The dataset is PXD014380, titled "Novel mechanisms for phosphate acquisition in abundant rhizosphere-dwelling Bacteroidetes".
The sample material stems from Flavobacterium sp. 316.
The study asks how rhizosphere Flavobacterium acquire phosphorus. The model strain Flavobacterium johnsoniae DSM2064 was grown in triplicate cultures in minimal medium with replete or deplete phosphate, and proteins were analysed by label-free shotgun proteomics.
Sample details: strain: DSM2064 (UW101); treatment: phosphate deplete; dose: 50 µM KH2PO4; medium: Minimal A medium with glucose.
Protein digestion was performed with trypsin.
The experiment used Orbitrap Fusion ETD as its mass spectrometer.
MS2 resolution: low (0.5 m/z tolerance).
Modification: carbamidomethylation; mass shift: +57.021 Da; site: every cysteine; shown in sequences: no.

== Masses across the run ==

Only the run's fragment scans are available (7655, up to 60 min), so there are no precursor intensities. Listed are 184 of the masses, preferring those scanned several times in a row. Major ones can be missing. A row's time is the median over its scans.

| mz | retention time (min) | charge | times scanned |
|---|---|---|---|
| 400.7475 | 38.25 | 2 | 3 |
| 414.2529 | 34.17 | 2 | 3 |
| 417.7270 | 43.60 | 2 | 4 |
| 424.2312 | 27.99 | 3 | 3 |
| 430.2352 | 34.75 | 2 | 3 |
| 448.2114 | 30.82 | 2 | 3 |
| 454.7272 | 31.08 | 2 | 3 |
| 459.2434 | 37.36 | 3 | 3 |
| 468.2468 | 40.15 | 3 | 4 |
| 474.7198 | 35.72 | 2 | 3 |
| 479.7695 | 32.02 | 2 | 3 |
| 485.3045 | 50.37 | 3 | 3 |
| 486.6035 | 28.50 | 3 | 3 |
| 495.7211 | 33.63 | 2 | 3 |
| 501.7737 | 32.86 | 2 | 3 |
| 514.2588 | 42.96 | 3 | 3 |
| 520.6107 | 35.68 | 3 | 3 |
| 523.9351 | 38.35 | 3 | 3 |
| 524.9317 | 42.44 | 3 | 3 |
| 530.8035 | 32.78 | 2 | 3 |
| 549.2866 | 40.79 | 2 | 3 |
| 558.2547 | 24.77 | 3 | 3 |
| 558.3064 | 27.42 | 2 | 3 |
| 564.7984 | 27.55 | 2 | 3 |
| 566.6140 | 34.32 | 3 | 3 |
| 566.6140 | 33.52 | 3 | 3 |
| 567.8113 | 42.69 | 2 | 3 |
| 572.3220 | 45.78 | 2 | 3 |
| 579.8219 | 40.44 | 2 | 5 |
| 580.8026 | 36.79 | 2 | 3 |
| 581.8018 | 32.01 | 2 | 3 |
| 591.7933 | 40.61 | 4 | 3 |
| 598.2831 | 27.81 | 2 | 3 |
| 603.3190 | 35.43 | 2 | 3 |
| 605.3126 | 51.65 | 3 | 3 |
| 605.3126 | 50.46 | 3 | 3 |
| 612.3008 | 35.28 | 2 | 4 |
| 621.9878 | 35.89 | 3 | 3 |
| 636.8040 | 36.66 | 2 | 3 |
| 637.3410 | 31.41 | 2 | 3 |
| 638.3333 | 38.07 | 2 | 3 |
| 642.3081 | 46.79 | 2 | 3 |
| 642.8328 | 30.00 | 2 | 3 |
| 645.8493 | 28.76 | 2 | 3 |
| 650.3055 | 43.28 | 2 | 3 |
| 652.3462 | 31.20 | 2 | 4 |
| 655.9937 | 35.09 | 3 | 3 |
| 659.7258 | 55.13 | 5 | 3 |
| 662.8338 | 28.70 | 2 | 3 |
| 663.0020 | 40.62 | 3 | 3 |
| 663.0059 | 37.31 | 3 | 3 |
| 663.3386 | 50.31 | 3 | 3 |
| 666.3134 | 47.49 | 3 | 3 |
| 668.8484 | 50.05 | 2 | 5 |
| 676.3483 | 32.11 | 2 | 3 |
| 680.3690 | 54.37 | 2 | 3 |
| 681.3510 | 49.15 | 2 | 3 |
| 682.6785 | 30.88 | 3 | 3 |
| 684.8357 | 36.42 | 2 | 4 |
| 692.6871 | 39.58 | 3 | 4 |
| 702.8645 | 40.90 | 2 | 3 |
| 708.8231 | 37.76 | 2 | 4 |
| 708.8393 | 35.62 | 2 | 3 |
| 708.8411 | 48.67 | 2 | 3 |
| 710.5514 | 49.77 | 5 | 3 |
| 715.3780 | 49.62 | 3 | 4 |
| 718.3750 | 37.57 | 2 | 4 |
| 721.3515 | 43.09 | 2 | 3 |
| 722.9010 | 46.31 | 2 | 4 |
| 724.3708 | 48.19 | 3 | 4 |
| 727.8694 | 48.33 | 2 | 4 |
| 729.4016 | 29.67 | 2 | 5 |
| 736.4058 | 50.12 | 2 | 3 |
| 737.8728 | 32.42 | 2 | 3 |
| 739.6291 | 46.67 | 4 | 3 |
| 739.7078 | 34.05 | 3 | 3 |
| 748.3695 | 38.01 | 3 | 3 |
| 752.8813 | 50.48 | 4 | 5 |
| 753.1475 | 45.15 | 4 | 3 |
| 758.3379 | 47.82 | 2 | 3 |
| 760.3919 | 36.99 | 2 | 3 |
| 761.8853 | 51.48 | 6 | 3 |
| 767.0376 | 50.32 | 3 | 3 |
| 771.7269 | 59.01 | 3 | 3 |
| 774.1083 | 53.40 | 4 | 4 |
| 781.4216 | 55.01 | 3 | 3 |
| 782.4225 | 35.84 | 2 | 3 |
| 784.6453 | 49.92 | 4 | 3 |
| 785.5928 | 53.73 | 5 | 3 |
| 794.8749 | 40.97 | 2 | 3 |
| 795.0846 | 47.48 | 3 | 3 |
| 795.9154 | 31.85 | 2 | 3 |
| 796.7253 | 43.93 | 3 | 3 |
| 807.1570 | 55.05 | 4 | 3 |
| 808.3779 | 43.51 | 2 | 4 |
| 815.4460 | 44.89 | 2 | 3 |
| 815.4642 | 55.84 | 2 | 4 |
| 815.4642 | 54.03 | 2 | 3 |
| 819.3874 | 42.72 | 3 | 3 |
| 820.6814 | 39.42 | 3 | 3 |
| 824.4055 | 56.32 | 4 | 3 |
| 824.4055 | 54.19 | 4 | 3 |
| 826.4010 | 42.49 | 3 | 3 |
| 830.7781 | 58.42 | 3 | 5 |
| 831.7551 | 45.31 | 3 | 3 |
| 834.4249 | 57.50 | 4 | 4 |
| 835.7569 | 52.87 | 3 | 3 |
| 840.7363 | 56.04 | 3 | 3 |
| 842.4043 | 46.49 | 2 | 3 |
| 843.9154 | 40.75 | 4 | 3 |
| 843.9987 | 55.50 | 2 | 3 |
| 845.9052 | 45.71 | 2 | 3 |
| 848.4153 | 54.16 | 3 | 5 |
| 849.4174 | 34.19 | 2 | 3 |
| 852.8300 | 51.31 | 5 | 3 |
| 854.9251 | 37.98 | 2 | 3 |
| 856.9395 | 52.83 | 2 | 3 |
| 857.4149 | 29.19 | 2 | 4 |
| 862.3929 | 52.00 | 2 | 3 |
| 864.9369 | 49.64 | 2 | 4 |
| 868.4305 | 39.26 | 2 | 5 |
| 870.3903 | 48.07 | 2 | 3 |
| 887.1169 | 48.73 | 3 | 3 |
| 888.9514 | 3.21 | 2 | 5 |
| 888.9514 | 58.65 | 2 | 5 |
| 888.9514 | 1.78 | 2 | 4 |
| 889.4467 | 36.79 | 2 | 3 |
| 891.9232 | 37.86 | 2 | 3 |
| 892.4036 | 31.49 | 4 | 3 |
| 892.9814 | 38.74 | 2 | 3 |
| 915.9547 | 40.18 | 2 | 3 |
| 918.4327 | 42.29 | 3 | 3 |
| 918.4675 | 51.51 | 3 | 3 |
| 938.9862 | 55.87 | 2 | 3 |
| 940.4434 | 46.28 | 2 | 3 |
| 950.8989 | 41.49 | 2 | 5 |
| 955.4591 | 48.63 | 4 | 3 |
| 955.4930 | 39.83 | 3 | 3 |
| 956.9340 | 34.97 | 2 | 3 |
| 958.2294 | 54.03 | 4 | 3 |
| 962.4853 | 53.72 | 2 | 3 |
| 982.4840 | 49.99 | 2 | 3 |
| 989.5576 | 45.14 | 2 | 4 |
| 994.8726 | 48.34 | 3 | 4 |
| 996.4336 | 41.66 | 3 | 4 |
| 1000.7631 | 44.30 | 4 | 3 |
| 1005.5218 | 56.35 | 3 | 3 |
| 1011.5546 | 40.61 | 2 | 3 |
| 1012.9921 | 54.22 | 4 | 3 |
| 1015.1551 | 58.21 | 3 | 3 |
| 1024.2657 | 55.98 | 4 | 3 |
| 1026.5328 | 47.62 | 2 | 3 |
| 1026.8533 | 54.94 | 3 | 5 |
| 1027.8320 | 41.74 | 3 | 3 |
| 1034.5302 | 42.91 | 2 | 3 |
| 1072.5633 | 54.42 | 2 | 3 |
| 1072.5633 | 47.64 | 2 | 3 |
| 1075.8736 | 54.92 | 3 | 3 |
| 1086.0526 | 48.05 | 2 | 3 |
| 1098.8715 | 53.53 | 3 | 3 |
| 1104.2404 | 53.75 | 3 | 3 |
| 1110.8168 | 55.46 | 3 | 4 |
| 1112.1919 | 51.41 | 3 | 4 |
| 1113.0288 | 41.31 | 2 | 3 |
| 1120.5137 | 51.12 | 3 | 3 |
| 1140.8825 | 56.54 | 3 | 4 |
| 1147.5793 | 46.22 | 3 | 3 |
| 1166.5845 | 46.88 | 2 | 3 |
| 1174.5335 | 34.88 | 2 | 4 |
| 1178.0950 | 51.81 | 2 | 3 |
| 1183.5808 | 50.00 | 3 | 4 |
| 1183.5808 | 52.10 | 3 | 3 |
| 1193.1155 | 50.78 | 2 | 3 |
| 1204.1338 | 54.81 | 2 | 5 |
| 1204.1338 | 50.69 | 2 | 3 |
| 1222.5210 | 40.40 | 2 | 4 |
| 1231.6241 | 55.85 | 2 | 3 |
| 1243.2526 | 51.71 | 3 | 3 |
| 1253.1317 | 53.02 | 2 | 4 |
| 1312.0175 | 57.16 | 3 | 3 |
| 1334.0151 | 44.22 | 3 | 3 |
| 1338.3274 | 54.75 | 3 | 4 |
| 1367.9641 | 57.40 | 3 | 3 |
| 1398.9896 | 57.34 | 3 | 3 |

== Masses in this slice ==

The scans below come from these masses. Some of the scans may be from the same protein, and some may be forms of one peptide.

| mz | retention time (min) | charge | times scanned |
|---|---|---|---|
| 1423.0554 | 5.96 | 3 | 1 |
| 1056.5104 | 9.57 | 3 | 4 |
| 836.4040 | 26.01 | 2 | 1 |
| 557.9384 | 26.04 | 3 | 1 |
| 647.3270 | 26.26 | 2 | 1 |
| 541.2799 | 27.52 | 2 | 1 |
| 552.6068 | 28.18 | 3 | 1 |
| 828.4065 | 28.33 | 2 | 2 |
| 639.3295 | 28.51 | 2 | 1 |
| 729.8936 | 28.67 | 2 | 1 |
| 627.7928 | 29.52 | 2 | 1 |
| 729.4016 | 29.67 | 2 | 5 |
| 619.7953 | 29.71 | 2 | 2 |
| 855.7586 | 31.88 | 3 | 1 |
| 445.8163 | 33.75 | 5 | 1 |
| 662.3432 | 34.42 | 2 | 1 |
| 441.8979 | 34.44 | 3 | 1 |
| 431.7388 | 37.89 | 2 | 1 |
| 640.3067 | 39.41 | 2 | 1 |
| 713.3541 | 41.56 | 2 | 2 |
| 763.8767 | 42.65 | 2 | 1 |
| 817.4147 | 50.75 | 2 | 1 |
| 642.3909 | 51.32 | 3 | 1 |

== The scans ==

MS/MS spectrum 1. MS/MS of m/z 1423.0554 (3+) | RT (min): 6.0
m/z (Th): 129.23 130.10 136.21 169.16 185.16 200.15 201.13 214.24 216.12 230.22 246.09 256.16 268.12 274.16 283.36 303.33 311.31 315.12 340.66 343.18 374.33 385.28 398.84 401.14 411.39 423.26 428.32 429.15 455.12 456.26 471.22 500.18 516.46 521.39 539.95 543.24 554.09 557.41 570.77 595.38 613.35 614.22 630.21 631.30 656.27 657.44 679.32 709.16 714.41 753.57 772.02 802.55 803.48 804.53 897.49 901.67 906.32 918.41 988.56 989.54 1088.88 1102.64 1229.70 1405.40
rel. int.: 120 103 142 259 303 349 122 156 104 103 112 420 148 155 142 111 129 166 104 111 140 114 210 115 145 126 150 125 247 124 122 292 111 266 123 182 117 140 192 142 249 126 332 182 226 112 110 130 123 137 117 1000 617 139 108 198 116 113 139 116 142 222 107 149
Peaks accounted for:
ion	m/z
y2 +QR	303.33
y4 +FY	613.35
y6 +RK	897.49
b9	918.41
y4-18	595.38
b2-18	185.16
b4-18	385.28
imm. Y	136.21
y4 isotope	614.22
Candidate sequences:
1. TTLSSVSELAVNEGVTYGLFFSGILGGSFYCLRKFYQR: very weak
2. WTGVDTKPLCAQVDKSIELFN[Deamidated]TFKPATPYSPKWGLDR: very weak

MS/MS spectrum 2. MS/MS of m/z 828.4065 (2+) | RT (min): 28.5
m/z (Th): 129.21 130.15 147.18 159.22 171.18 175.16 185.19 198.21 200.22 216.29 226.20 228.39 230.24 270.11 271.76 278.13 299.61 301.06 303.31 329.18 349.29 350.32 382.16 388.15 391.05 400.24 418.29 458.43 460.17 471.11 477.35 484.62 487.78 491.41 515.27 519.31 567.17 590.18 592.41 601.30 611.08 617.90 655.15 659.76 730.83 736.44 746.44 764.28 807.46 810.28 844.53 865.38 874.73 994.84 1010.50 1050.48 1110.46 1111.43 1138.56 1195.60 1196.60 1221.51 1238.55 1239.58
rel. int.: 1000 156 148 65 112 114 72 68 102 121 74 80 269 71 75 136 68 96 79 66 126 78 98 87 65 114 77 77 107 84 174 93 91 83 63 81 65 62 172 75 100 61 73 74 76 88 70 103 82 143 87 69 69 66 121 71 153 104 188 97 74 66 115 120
Peaks accounted for:
ion	m/z
y1 +K	147.18
y2 +M	278.13
y3 +A	349.29
y7	736.44
y10 +TSW	1110.46
y11 +K	1238.55
y14^2 +STT	764.28
b2 +KS	216.29
b4 +TT	418.29
y1-18	129.21
y11-17	1221.51
b2-18	198.21
b4-18	400.24
imm. W	159.22
y10 isotope	1111.43
Candidate sequences:
1. KSTTKTSWGTNDAMK: strong
2. STTKTSWGTNDAMKK: very weak
More than one sequence is compatible with the scan.

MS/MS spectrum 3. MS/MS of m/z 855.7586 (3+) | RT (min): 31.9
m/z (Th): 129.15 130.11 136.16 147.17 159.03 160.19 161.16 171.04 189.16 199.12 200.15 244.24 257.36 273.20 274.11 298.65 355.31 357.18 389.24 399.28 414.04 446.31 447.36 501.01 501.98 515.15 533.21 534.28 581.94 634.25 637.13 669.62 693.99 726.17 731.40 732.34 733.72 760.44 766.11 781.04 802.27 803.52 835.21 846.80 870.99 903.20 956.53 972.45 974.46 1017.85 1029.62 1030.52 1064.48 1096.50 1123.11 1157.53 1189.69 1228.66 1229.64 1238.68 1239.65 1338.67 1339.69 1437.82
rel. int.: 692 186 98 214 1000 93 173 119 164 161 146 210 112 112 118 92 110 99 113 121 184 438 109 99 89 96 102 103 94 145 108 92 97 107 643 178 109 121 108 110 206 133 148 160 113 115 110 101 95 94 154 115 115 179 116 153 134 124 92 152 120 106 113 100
Peaks accounted for:
ion	m/z
y1 +K	147.17
y4 +PTT	446.31
y6 +TS	634.25
y7 +P	731.40
y8 +A	802.27
y10 +GI	972.45
y11 +G	1029.62
y12 +Q	1157.53
y13 +A	1228.66
y22^2	1096.50
b2 +TS	189.16
b12^2	669.62
y1-18	129.15
b2-18	171.04
b3-18	357.18
a2	161.16
y5 or b5	533.21
imm. W	159.03
y4 isotope	447.36
y7 isotope	732.34
y11 isotope	1030.52
y13 isotope	1229.64
Candidate sequences:
1. TSWGTNDAM[Oxidation]KKTAQGGIAPTSPTTK: very strong

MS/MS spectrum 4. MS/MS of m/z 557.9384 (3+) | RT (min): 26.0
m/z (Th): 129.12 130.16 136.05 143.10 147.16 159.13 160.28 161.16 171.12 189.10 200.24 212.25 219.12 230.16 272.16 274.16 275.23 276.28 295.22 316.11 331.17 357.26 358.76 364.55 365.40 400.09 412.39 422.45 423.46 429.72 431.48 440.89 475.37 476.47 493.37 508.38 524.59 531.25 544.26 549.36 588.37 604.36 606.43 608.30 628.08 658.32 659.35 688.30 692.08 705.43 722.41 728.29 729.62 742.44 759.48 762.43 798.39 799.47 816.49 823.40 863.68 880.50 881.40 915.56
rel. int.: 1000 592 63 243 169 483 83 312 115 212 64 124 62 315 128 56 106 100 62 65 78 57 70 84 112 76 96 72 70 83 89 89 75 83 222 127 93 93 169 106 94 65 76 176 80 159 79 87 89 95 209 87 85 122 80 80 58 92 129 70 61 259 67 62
Peaks accounted for:
ion	m/z
y1 +K	147.16
y2 +K	275.23
y4 +AM[Oxidation]	493.37
y5 +D	608.30
y6 +N	722.41
y7 +T	823.40
y7^2	412.39
y8 +G	880.50
y8^2	440.89
y11^2 +TSW	628.08
y12^2 +K	692.08
y13^2 +T	742.44
b2 +ST	189.10
b6	606.43
y1-18	129.12
y4-18	475.37
b2-18	171.12
b3-18	272.16
b6-18	588.37
a2	161.16
imm. W	159.13
y8 isotope	881.40
Candidate sequences:
1. STTKTSWGTNDAM[Oxidation]KK: very strong

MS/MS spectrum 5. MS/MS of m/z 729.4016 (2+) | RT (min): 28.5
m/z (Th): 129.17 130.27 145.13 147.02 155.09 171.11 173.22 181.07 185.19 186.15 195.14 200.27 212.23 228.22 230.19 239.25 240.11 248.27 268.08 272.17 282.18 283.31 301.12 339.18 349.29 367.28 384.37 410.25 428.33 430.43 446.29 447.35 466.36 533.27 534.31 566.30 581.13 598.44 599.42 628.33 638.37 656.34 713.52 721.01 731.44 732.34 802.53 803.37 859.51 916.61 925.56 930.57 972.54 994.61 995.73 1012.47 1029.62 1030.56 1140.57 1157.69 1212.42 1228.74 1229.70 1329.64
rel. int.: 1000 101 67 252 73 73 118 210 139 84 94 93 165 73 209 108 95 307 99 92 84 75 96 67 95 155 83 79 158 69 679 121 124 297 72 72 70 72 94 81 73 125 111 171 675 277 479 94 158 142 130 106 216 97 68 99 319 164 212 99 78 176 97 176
Compared with scan 3, this peptide measures about 1107.47 Da lighter. Shared peaks include that scan's y1, y4, y7, y8, y10, y11, y12 and y13.
Peaks accounted for:
ion	m/z
y1 +K	147.02
y2 +T	248.27
y3 +T	349.29
y4 +P	446.29
y5 +S	533.27
y7 +PT	731.44
y8 +A	802.53
y10 +GI	972.54
y11 +G	1029.62
y12 +Q	1157.69
y13 +A	1228.74
y14 +T	1329.64
b2 +KT	230.19
b3 +A	301.12
b7	656.34
b10 +APT	925.56
y1-18	129.17
y4-18	428.33
y12-17	1140.57
b2-18	212.23
b7-18	638.37
b11-18	994.61
b11 or y11-17	1012.47
y4 isotope	447.35
y5 isotope	534.31
y7 isotope	732.34
y8 isotope	803.37
b11-18 isotope	995.73
y11 isotope	1030.56
y13 isotope	1229.70
Candidate sequences:
1. KTAQGGIAPTSPTTK: very strong

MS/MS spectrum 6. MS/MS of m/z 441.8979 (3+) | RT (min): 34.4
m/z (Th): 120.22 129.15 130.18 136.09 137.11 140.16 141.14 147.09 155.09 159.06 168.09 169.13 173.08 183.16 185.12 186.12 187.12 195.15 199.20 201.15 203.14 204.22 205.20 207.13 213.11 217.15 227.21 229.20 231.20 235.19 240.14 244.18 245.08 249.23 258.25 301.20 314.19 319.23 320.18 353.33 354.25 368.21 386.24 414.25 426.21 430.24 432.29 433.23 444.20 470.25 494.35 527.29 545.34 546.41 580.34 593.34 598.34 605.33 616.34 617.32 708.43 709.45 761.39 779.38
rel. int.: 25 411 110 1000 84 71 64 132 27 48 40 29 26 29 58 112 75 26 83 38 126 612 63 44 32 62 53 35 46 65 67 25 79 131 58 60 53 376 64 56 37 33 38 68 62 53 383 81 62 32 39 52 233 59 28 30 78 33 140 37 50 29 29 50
Peaks accounted for:
ion	m/z
y1 +K	147.09
y2 +G	204.22
y3 +D	319.23
y4 +L	432.29
y6 +YI	708.43
b4	444.20
b6 +TA	616.34
y1-18	129.15
y2-18	186.12
y3-18	301.20
y4-18	414.25
b4-18	426.21
b6-18	598.34
y5 or b5	545.34
imm. Y	136.09
y4 isotope	433.23
b6 isotope	617.32
y6 isotope	709.45
Candidate sequences:
1. GEKETAYILDGK: very strong

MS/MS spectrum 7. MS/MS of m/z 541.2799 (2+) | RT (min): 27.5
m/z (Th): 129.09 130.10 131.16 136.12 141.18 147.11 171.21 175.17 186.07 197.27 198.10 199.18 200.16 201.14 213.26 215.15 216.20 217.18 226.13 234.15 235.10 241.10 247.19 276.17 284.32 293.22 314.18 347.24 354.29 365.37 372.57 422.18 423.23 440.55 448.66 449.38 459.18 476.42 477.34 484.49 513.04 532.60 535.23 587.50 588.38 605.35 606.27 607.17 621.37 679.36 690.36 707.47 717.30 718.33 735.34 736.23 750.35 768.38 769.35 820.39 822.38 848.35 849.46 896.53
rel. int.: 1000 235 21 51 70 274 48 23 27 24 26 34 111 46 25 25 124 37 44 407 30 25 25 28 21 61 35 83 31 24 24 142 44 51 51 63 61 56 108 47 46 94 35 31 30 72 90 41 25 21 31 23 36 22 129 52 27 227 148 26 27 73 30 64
Peaks accounted for: no assignments
Candidate sequences: unknown

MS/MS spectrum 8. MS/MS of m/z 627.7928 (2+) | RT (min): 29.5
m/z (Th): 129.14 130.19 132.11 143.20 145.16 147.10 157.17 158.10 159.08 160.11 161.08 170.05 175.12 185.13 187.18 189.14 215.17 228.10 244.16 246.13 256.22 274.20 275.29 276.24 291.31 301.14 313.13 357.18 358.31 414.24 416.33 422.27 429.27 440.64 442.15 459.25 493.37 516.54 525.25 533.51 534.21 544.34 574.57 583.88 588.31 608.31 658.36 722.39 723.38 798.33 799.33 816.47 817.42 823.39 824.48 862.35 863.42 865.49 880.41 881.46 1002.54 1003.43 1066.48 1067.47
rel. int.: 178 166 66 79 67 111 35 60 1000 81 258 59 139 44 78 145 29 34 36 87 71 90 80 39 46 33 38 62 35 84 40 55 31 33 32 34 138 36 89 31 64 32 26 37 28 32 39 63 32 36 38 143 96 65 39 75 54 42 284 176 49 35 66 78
Against scan 4, the neutral mass is about 417.22 Da lighter. Recurring here: that scan's y1, y4, y5, y6, y7 and y8. Shifted by that mass: that scan's b6 to 189.14 (b2 here).
Peaks accounted for:
ion	m/z
y1 +K	147.10
y3 +M[Oxidation]K	422.27
y4 +A	493.37
y5 +D	608.31
y6 +N	722.39
y7 +T	823.39
y8 +G	880.41
y9 +W	1066.48
b2 +TS	189.14
y1-18	129.14
y8-18	862.35
b3-18	357.18
b4-18	414.24
b8-17	816.47
a2	161.08
imm. W	159.08
y6 isotope	723.38
b8-17 isotope	817.42
y7 isotope	824.48
y8 isotope	881.46
Candidate sequences:
1. TSWGTNDAM[Oxidation]KK: very strong

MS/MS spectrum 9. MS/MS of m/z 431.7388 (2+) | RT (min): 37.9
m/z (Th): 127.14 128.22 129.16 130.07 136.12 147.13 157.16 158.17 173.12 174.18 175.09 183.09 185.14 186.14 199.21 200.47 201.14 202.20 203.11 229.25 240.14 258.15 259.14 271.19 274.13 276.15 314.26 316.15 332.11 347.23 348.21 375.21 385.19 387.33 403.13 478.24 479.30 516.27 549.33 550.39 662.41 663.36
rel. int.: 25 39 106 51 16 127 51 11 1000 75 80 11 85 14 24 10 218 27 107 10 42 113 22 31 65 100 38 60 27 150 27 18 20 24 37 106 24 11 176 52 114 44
Peaks accounted for:
ion	m/z
y1 +K	147.13
y2 +E	276.15
y3 +A	347.23
y4 +M	478.24
y5 +A	549.33
y6 +I	662.41
b2 +SL	201.14
b3 +I	314.26
b4 +A	385.19
b5 +M	516.27
y1-18	129.16
y2-18	258.15
b2-18	183.09
a2	173.12
y4 isotope	479.30
y5 isotope	550.39
y6 isotope	663.36
Candidate sequences:
1. SLIAMAEK: very strong

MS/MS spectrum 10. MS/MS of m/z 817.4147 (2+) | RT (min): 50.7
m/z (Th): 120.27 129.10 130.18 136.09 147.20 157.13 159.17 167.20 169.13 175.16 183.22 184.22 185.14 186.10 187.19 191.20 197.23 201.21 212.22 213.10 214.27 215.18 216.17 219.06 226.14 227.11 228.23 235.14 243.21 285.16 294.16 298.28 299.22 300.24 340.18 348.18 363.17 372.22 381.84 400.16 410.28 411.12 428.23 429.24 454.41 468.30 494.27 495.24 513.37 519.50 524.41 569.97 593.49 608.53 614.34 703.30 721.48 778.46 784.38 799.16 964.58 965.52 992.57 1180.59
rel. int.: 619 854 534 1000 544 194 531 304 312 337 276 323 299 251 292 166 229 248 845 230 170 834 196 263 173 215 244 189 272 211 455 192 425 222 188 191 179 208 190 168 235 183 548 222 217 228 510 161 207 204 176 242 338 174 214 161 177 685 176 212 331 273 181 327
Peaks accounted for:
ion	m/z
y1 +K	147.20
y2 +F	294.16
y4 +SL	494.27
y5 +V	593.49
y6 +Q	721.48
y7 +G	778.46
y8 +W	964.58
y10 +SE	1180.59
b2 +EI	243.21
b3 +P	340.18
b4 +N	454.41
y1-18	129.10
b5-17	524.41
a2	215.18
a5	513.37
imm. F	120.27
imm. W	159.17
y4 isotope	495.24
Candidate sequences:
1. EIPNSEWGQVSLFK: very strong

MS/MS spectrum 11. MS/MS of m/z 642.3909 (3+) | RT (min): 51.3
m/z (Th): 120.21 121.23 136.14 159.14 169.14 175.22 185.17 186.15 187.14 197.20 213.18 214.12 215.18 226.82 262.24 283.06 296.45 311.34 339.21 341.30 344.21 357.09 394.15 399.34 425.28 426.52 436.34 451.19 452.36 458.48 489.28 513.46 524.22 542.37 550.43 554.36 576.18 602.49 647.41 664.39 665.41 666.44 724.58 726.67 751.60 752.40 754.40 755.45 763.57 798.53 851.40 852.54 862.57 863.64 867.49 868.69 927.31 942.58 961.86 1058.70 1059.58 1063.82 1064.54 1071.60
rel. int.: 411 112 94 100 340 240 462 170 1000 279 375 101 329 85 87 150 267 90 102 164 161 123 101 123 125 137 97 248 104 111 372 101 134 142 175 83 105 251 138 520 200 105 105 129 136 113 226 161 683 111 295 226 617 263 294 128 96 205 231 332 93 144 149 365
Peaks accounted for:
ion	m/z
y1 +R	175.22
y3 +LY	451.19
y4 +V	550.43
y5 +N	664.39
y6 +V	763.57
y7 +V	862.57
y9 +PV	1058.70
b2 +LV	213.18
b7	754.40
b8 +I	867.49
b10 +PV	1063.82
y5-17	647.41
a2	185.17
imm. Y	136.14
y3 isotope	452.36
y5 isotope	665.41
y7 isotope	863.64
y9 isotope	1059.58
Candidate sequences:
1. LVNGKIEIPVVVNVLYR: very strong

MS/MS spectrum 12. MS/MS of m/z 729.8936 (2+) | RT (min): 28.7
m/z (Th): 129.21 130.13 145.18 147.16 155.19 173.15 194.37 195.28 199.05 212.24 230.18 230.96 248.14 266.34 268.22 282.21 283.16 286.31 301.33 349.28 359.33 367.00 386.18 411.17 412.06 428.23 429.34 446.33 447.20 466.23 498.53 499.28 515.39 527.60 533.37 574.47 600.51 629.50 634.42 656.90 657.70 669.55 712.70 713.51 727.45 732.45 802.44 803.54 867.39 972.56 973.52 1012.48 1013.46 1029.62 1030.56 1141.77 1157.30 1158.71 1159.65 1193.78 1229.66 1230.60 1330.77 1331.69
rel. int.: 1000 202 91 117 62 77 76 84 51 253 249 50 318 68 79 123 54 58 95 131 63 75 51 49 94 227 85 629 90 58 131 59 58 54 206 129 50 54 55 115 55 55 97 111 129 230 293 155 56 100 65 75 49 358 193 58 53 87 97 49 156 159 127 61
Peaks accounted for: no assignments
Candidate sequences: no confident match

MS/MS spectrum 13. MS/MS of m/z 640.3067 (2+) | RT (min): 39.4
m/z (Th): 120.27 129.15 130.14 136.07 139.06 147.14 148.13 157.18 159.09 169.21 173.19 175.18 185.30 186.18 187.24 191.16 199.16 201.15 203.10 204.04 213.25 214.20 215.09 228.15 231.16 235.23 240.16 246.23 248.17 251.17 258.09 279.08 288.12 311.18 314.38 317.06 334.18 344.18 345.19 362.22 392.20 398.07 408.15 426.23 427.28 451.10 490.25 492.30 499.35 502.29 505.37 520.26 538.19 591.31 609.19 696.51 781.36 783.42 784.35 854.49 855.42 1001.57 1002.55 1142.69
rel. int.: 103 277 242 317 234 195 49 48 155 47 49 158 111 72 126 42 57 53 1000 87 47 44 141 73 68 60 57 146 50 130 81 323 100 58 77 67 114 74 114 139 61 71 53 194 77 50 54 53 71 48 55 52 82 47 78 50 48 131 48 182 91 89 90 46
Peaks accounted for:
ion	m/z
y1 +K	147.14
y2 +V	246.23
y6	696.51
y7 +S	783.42
y7^2	392.20
y8 +A	854.49
y9 +F	1001.57
b2 +MM[Oxidation]	279.08
b3 +F	426.23
y1-18	129.15
y2-18	228.15
y4-17	505.37
y5-18	591.31
b3-18	408.15
a2	251.17
imm. F	120.27
imm. Y	136.07
b3 isotope	427.28
y7 isotope	784.35
y8 isotope	855.42
Candidate sequences:
1. MM[Oxidation]FASSSYIVK: moderate
2. M[Oxidation]MFASSSYIVK: very weak
The doubt is over which residue is modified.

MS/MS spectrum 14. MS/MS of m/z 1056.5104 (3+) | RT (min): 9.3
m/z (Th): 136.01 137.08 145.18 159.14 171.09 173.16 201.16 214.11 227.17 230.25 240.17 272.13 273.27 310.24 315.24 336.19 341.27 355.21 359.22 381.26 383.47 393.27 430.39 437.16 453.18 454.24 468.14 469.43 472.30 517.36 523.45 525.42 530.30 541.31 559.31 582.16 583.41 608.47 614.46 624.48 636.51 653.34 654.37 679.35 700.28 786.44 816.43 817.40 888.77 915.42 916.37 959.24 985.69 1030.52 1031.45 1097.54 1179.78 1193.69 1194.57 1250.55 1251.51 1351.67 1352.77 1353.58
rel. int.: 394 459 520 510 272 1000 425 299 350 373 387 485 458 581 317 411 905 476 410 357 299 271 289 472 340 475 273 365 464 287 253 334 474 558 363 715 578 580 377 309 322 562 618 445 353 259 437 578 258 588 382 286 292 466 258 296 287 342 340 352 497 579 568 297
Peaks accounted for: no assignments
Candidate sequences: not identified

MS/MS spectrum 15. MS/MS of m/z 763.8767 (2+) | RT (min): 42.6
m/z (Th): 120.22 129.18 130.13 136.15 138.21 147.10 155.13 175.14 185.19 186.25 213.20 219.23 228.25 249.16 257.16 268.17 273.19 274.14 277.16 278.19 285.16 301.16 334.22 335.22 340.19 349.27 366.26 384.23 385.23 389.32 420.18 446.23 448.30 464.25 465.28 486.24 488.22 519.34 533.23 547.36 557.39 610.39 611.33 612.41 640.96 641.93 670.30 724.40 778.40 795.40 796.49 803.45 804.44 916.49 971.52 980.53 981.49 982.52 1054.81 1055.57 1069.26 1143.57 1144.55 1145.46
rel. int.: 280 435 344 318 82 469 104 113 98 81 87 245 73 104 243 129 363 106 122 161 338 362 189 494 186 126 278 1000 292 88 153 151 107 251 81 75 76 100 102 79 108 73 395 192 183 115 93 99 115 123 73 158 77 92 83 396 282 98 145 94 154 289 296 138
Peaks accounted for:
ion	m/z
y1 +K	147.10
y2 +M	278.19
y3 +G	335.22
y4 +E	464.25
y5 +F	611.33
y6 +I	724.40
y7 +A	795.40
y9 +GQ	980.53
y10 +Y	1143.57
y11^2 +H	640.96
b3 +VFH	384.23
b4 +Y	547.36
b7 +GQA	803.45
b8 +I	916.49
y1-18	129.18
y4-18	446.23
y7-17	778.40
b3-18	366.26
a2	219.23
a4	519.34
imm. F	120.22
imm. Y	136.15
b3 isotope	385.23
y4 isotope	465.28
y5 isotope	612.41
y7 isotope	796.49
b7 isotope	804.44
y9 isotope	981.49
Candidate sequences:
1. VFHYGQAIFEGMK: very strong

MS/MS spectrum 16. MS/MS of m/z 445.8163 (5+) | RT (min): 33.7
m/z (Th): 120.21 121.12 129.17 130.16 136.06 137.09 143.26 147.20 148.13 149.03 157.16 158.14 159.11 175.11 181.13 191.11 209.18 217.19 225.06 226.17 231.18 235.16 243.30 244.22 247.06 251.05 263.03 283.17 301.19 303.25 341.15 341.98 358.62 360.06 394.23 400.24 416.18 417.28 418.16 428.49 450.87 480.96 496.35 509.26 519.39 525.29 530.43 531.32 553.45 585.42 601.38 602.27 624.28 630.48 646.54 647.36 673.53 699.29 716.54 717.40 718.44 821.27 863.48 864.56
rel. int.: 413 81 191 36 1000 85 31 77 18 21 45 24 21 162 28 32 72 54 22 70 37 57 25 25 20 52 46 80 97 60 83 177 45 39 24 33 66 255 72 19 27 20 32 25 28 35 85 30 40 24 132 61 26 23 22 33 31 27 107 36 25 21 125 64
Peaks accounted for:
ion	m/z
y1 +R	175.11
y2 +K	303.25
y3 +N	417.28
y4 +I	530.43
y5 +A	601.38
y5^2	301.19
y6 +D	716.54
y7 +F	863.48
y11^2	646.54
y1-18	157.16
y3-17	400.24
a2	283.17
imm. F	120.21
imm. Y	136.06
y3 isotope	418.16
y4 isotope	531.32
y5 isotope	602.27
y6 isotope	717.40
y7 isotope	864.56
Candidate sequences:
1. YFDYHHAANDKFDAINKR: very strong

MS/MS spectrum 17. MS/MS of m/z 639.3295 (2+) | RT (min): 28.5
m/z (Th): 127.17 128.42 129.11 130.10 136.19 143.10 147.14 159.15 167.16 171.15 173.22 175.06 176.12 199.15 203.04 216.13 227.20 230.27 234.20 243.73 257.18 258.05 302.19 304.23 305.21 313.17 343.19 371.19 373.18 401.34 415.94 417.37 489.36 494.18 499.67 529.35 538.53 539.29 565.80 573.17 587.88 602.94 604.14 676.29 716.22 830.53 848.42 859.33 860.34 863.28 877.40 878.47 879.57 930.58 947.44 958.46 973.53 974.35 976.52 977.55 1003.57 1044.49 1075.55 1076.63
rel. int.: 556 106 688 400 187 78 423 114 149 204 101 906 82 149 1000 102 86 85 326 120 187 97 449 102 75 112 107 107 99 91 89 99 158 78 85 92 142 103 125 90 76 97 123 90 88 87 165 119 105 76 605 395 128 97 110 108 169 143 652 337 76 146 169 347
Peaks accounted for:
ion	m/z
y1 +K	147.14
y2 +S	234.20
y3 +A	305.21
y8	877.40
y9 +V	976.52
y10 +V	1075.55
y10^2	538.53
b2 +AM	203.04
b3 +V	302.19
b4 +V	401.34
b9	973.53
b10 +A	1044.49
y1-18	129.11
y2-18	216.13
a2	175.06
a4	373.18
y8 isotope	878.47
y9 isotope	977.55
Candidate sequences:
1. AMVVSAREEASK: very strong

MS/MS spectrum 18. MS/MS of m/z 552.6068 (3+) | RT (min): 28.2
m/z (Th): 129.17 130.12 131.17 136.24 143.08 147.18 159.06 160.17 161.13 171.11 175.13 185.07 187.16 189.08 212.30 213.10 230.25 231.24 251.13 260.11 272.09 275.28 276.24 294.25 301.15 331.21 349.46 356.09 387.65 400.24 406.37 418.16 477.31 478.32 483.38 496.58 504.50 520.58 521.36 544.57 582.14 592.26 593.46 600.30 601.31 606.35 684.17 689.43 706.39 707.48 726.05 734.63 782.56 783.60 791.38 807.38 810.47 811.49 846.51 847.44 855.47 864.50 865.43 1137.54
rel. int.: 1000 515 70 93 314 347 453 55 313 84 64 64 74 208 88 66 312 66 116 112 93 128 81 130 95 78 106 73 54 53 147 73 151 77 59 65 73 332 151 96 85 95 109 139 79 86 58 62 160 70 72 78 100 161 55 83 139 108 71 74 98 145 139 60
Against scan 4, this peptide measures about 15.99 Da lighter. Recurring here: that scan's b2, b6, y1 and y2. Moved by the same mass: scan 4's y4 to 477.31, y5 to 592.26, y6 to 706.39, y7 to 807.38, y8 to 864.50.
Peaks accounted for:
ion	m/z
y1 +K	147.18
y2 +K	275.28
y3 +M	406.37
y4 +A	477.31
y5 +D	592.26
y6 +N	706.39
y7 +T	807.38
y8 +G	864.50
y10 +SW	1137.54
y12^2 +KT	684.17
y13^2 +T	734.63
b2 +ST	189.08
b4 +TK	418.16
b5^2 +T	260.11
b6 +S	606.35
y1-18	129.17
y6-17	689.43
y8-18	846.51
y8-17	847.44
b2-18	171.11
b3-18	272.09
b4-18	400.24
a2	161.13
imm. W	159.06
y6 isotope	707.48
Candidate sequences:
1. STTKTSWGTNDAMKK: very strong

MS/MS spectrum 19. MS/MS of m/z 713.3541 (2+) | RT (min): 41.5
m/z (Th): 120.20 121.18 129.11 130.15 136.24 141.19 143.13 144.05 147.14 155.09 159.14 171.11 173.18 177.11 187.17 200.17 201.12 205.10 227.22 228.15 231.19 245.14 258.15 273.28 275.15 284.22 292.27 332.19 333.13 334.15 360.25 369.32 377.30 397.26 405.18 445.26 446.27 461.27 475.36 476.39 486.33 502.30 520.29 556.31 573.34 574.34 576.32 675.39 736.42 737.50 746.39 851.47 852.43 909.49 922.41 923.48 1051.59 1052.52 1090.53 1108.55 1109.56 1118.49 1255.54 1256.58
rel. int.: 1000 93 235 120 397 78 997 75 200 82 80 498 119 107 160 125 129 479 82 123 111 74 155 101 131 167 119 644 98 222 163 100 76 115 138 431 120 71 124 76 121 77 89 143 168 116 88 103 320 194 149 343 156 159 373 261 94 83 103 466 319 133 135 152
Peaks accounted for:
ion	m/z
y1 +K	147.14
y3 +GA	275.15
y4 +G	332.19
y5 +I	445.26
y6 +Q	573.34
y7 +Y	736.42
y8 +D	851.47
y9 +A	922.41
y10 +E	1051.59
y11 +G	1108.55
y12 +F	1255.54
b2 +AV	171.11
y1-18	129.11
y2-18	200.17
y2-17	201.12
y3-17	258.15
y6-17	556.31
y11-18	1090.53
b5-18	486.33
a2	143.13
imm. F	120.20
imm. Y	136.24
y5 isotope	446.27
y7 isotope	737.50
y8 isotope	852.43
y9 isotope	923.48
y11 isotope	1109.56
Candidate sequences:
1. AVFGEADYQIGGAK: weak
2. AVFGEADYQLGGAK: weak
Mass alone cannot separate the I and L versions.

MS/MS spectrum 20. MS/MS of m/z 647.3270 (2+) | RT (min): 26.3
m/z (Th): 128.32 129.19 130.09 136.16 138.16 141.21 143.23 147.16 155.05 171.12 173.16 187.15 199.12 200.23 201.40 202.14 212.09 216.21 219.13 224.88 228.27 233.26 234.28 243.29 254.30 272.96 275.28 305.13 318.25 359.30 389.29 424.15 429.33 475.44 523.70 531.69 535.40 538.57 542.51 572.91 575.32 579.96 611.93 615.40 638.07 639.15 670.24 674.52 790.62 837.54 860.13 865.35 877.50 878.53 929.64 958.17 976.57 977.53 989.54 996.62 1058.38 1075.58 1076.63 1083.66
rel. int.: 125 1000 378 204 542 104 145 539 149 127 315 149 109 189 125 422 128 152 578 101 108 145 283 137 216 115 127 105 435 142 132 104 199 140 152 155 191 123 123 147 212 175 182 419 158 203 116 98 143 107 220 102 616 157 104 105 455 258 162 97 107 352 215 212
Compared with scan 17, this peptide measures about 15.99 Da heavier. The peaks in common include scan 17's y1, y2, y3, y8, y9, y10 and y10^2. Shifted by that mass: that scan's b2 to 219.13, b3 to 318.25, b9 to 989.54.
Peaks accounted for:
ion	m/z
y1 +K	147.16
y2 +S	234.28
y3 +A	305.13
y8	877.50
y9 +V	976.57
y10 +V	1075.58
y10^2	538.57
y11^2 +M[Oxidation]	611.93
b2 +AM[Oxidation]	219.13
b3 +V	318.25
b6 +VSA	575.32
b9 +REE	989.54
y1-18	129.19
y2-18	216.21
a4	389.29
y8 isotope	878.53
y9 isotope	977.53
y10 isotope	1076.63
Candidate sequences:
1. AM[Oxidation]VVSAREEASK: very strong

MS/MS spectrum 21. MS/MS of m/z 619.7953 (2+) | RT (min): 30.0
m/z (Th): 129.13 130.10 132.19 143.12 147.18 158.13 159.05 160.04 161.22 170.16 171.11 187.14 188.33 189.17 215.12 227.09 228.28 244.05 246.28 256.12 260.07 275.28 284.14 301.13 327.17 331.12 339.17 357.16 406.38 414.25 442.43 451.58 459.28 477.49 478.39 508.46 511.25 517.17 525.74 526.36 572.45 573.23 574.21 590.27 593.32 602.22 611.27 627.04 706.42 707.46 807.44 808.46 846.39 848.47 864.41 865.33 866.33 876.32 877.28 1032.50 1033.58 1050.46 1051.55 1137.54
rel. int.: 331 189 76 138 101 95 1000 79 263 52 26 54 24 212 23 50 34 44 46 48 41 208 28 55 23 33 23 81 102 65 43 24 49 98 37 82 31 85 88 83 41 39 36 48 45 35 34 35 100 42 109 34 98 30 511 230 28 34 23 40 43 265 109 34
Compared with scan 8, the neutral mass is about 16.00 Da lighter. Shared peaks include that scan's b2 and y1. Moved by the same mass: scan 8's y3 to 406.38, y4 to 477.49, y6 to 706.42, y7 to 807.44, y8 to 864.41.
Peaks accounted for:
ion	m/z
y1 +K	147.18
y2 +K	275.28
y3 +M	406.38
y4 +A	477.49
y6 +ND	706.42
y7 +T	807.44
y8 +G	864.41
y9 +W	1050.46
y9^2	525.74
y10 +S	1137.54
b2 +TS	189.17
y1-18	129.13
y4-18	459.28
y8-18	846.39
y9-18	1032.50
y9-17	1033.58
b3-18	357.16
b4-18	414.25
a2	161.22
imm. W	159.05
y4 isotope	478.39
y6 isotope	707.46
y7 isotope	808.46
y8 isotope	865.33
y9 isotope	1051.55
Candidate sequences:
1. TSWGTNDAMKK: very strong

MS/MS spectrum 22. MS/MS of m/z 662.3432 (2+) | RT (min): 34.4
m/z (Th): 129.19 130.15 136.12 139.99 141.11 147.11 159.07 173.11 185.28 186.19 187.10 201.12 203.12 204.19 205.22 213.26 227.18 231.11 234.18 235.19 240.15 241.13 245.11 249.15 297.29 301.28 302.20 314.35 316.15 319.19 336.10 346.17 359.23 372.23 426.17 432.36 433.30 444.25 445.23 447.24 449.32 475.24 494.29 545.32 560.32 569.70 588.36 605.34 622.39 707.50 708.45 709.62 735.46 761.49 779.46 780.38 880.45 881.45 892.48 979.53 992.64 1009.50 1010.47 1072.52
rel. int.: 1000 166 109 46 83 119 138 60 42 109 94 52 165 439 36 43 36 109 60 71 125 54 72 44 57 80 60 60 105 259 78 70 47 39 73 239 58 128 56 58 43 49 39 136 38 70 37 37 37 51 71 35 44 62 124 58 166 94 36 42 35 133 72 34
The same neutral mass as scan 6, in a different charge state and at about the same time. Shared peaks include scan 6's b4, y1, y2, y3, y4 and y6.
Peaks accounted for:
ion	m/z
y1 +K	147.11
y2 +G	204.19
y3 +D	319.19
y4 +L	432.36
y6 +YI	708.45
y7 +A	779.46
y8 +T	880.45
y9 +E	1009.50
b4	444.25
b8	892.48
y1-18	129.19
y2-18	186.19
y3-18	301.28
b3-18	297.29
b4-18	426.17
a2	159.07
a6	588.36
b5 or y5	545.32
imm. Y	136.12
y4 isotope	433.30
y6 isotope	709.62
y7 isotope	780.38
y8 isotope	881.45
y9 isotope	1010.47
Candidate sequences:
1. GEKETAYILDGK: very strong

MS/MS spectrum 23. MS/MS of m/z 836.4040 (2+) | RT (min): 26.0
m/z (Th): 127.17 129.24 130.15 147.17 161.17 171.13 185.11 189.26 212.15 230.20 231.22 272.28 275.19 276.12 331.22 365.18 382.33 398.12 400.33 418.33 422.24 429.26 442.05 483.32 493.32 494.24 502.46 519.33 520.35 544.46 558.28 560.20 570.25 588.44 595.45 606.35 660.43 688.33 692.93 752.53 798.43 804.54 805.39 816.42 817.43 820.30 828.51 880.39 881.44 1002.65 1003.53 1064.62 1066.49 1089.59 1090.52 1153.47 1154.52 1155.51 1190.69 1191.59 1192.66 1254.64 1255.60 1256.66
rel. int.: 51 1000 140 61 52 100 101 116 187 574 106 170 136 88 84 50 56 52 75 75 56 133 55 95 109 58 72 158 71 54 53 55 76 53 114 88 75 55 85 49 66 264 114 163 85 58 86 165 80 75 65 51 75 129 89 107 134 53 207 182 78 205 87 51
The same neutral mass as scan 4, at another charge and at about the same time. The peaks in common include scan 4's b2, b6, y1, y2, y4 and y8.
Peaks accounted for:
ion	m/z
y1 +K	147.17
y2 +K	275.19
y3 +M[Oxidation]	422.24
y4 +A	493.32
y8	880.39
y9 +W	1066.49
y10 +S	1153.47
y11 +T	1254.64
b2 +ST	189.26
b4 +TK	418.33
b5 +T	519.33
b6 +S	606.35
b10	1064.62
y1-18	129.24
b2-18	171.13
b3-18	272.28
b4-18	400.33
b5-17	502.46
b6-18	588.44
a2	161.17
b5 isotope	520.35
y8 isotope	881.44
y11 isotope	1255.60
Candidate sequences:
1. STTKTSWGTNDAM[Oxidation]KK: very strong

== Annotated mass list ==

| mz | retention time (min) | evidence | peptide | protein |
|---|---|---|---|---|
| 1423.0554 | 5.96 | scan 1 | TTLSSVSELAVNEGVTYGLFFSGILGGSFYCLRKFYQR (only a guess) | - |
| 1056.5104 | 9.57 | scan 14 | unknown | - |
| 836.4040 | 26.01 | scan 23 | STTKTSWGTNDAM[Oxidation]KK | Pregnancy-associated plasma protein-A (A0ABY0LUV4) |
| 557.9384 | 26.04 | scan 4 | STTKTSWGTNDAM[Oxidation]KK | Pregnancy-associated plasma protein-A (A0ABY0LUV4) |
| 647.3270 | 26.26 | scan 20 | AM[Oxidation]VVSAREEASK | Glutathione hydrolase proenzyme (A0ABY0M546) |
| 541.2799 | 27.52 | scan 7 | unknown | - |
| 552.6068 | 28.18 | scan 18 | STTKTSWGTNDAMKK | Pregnancy-associated plasma protein-A (A0ABY0LUV4) |
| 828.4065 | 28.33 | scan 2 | KSTTKTSWGTNDAMK | Pregnancy-associated plasma protein-A (A0ABY0LUV4) |
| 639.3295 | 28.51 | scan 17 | AMVVSAREEASK | Glutathione hydrolase proenzyme (A0ABY0M546) |
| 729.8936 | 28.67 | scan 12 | unknown | - |
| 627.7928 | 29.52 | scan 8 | TSWGTNDAM[Oxidation]KK | Pregnancy-associated plasma protein-A (A0ABY0LUV4) |
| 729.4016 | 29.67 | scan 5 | KTAQGGIAPTSPTTK | Pregnancy-associated plasma protein-A (A0ABY0LUV4) |
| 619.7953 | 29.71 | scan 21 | TSWGTNDAMKK | Pregnancy-associated plasma protein-A (A0ABY0LUV4) |
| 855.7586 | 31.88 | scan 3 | TSWGTNDAM[Oxidation]KKTAQGGIAPTSPTTK | Pregnancy-associated plasma protein-A (A0ABY0LUV4) |
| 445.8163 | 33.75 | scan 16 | YFDYHHAANDKFDAINKR | Carboxypeptidase Q (A0A444VUU4) |
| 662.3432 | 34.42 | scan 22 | GEKETAYILDGK | Carboxypeptidase Q (A0A444VUU4) |
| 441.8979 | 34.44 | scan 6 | GEKETAYILDGK | Carboxypeptidase Q (A0A444VUU4) |
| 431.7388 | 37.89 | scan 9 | SLIAMAEK | Branched-chain-amino-acid aminotransferase (A0A444W5E2) |
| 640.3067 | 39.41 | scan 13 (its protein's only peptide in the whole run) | MM[Oxidation]FASSSYIVK (site uncertain) | Lipoprotein (A0A444W0X0) (rests on one peptide) |
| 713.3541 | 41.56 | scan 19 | AVFGEADYQIGGAK (I or L uncertain) | Tetratricopeptide repeat protein (A0ABY0LV41) |
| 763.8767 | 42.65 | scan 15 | VFHYGQAIFEGMK | Branched-chain-amino-acid aminotransferase (A0A444W5E2) |
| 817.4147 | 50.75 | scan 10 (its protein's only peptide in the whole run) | EIPNSEWGQVSLFK | Tetratricopeptide repeat-containing protein (A0ABY0LAN7) (rests on one peptide) |
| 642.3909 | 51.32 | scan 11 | LVNGKIEIPVVVNVLYR | Pregnancy-associated plasma protein-A (A0ABY0LUV4) |

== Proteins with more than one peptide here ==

- Scans 2, 3, 4, 5, 8, 11, 18, 21 and 23: 6 peptides of Pregnancy-associated plasma protein-A (SAMN02927916_2599, A0ABY0LUV4, Flavobacterium anhuiense). These scans cover residues 76-92 and 147-176 of its 320 residues.
- Scans 6, 16 and 22: 2 peptides of Carboxypeptidase Q (NU08_3908, A0A444VUU4, Flavobacterium anhuiense). These scans cover residues 93-104 and 419-436 of its 463 residues.
- Scans 9 and 15: 2 peptides of Branched-chain-amino-acid aminotransferase (NU08_0353, A0A444W5E2, Flavobacterium anhuiense). These scans cover residues 66-78 and 264-271 of its 356 residues.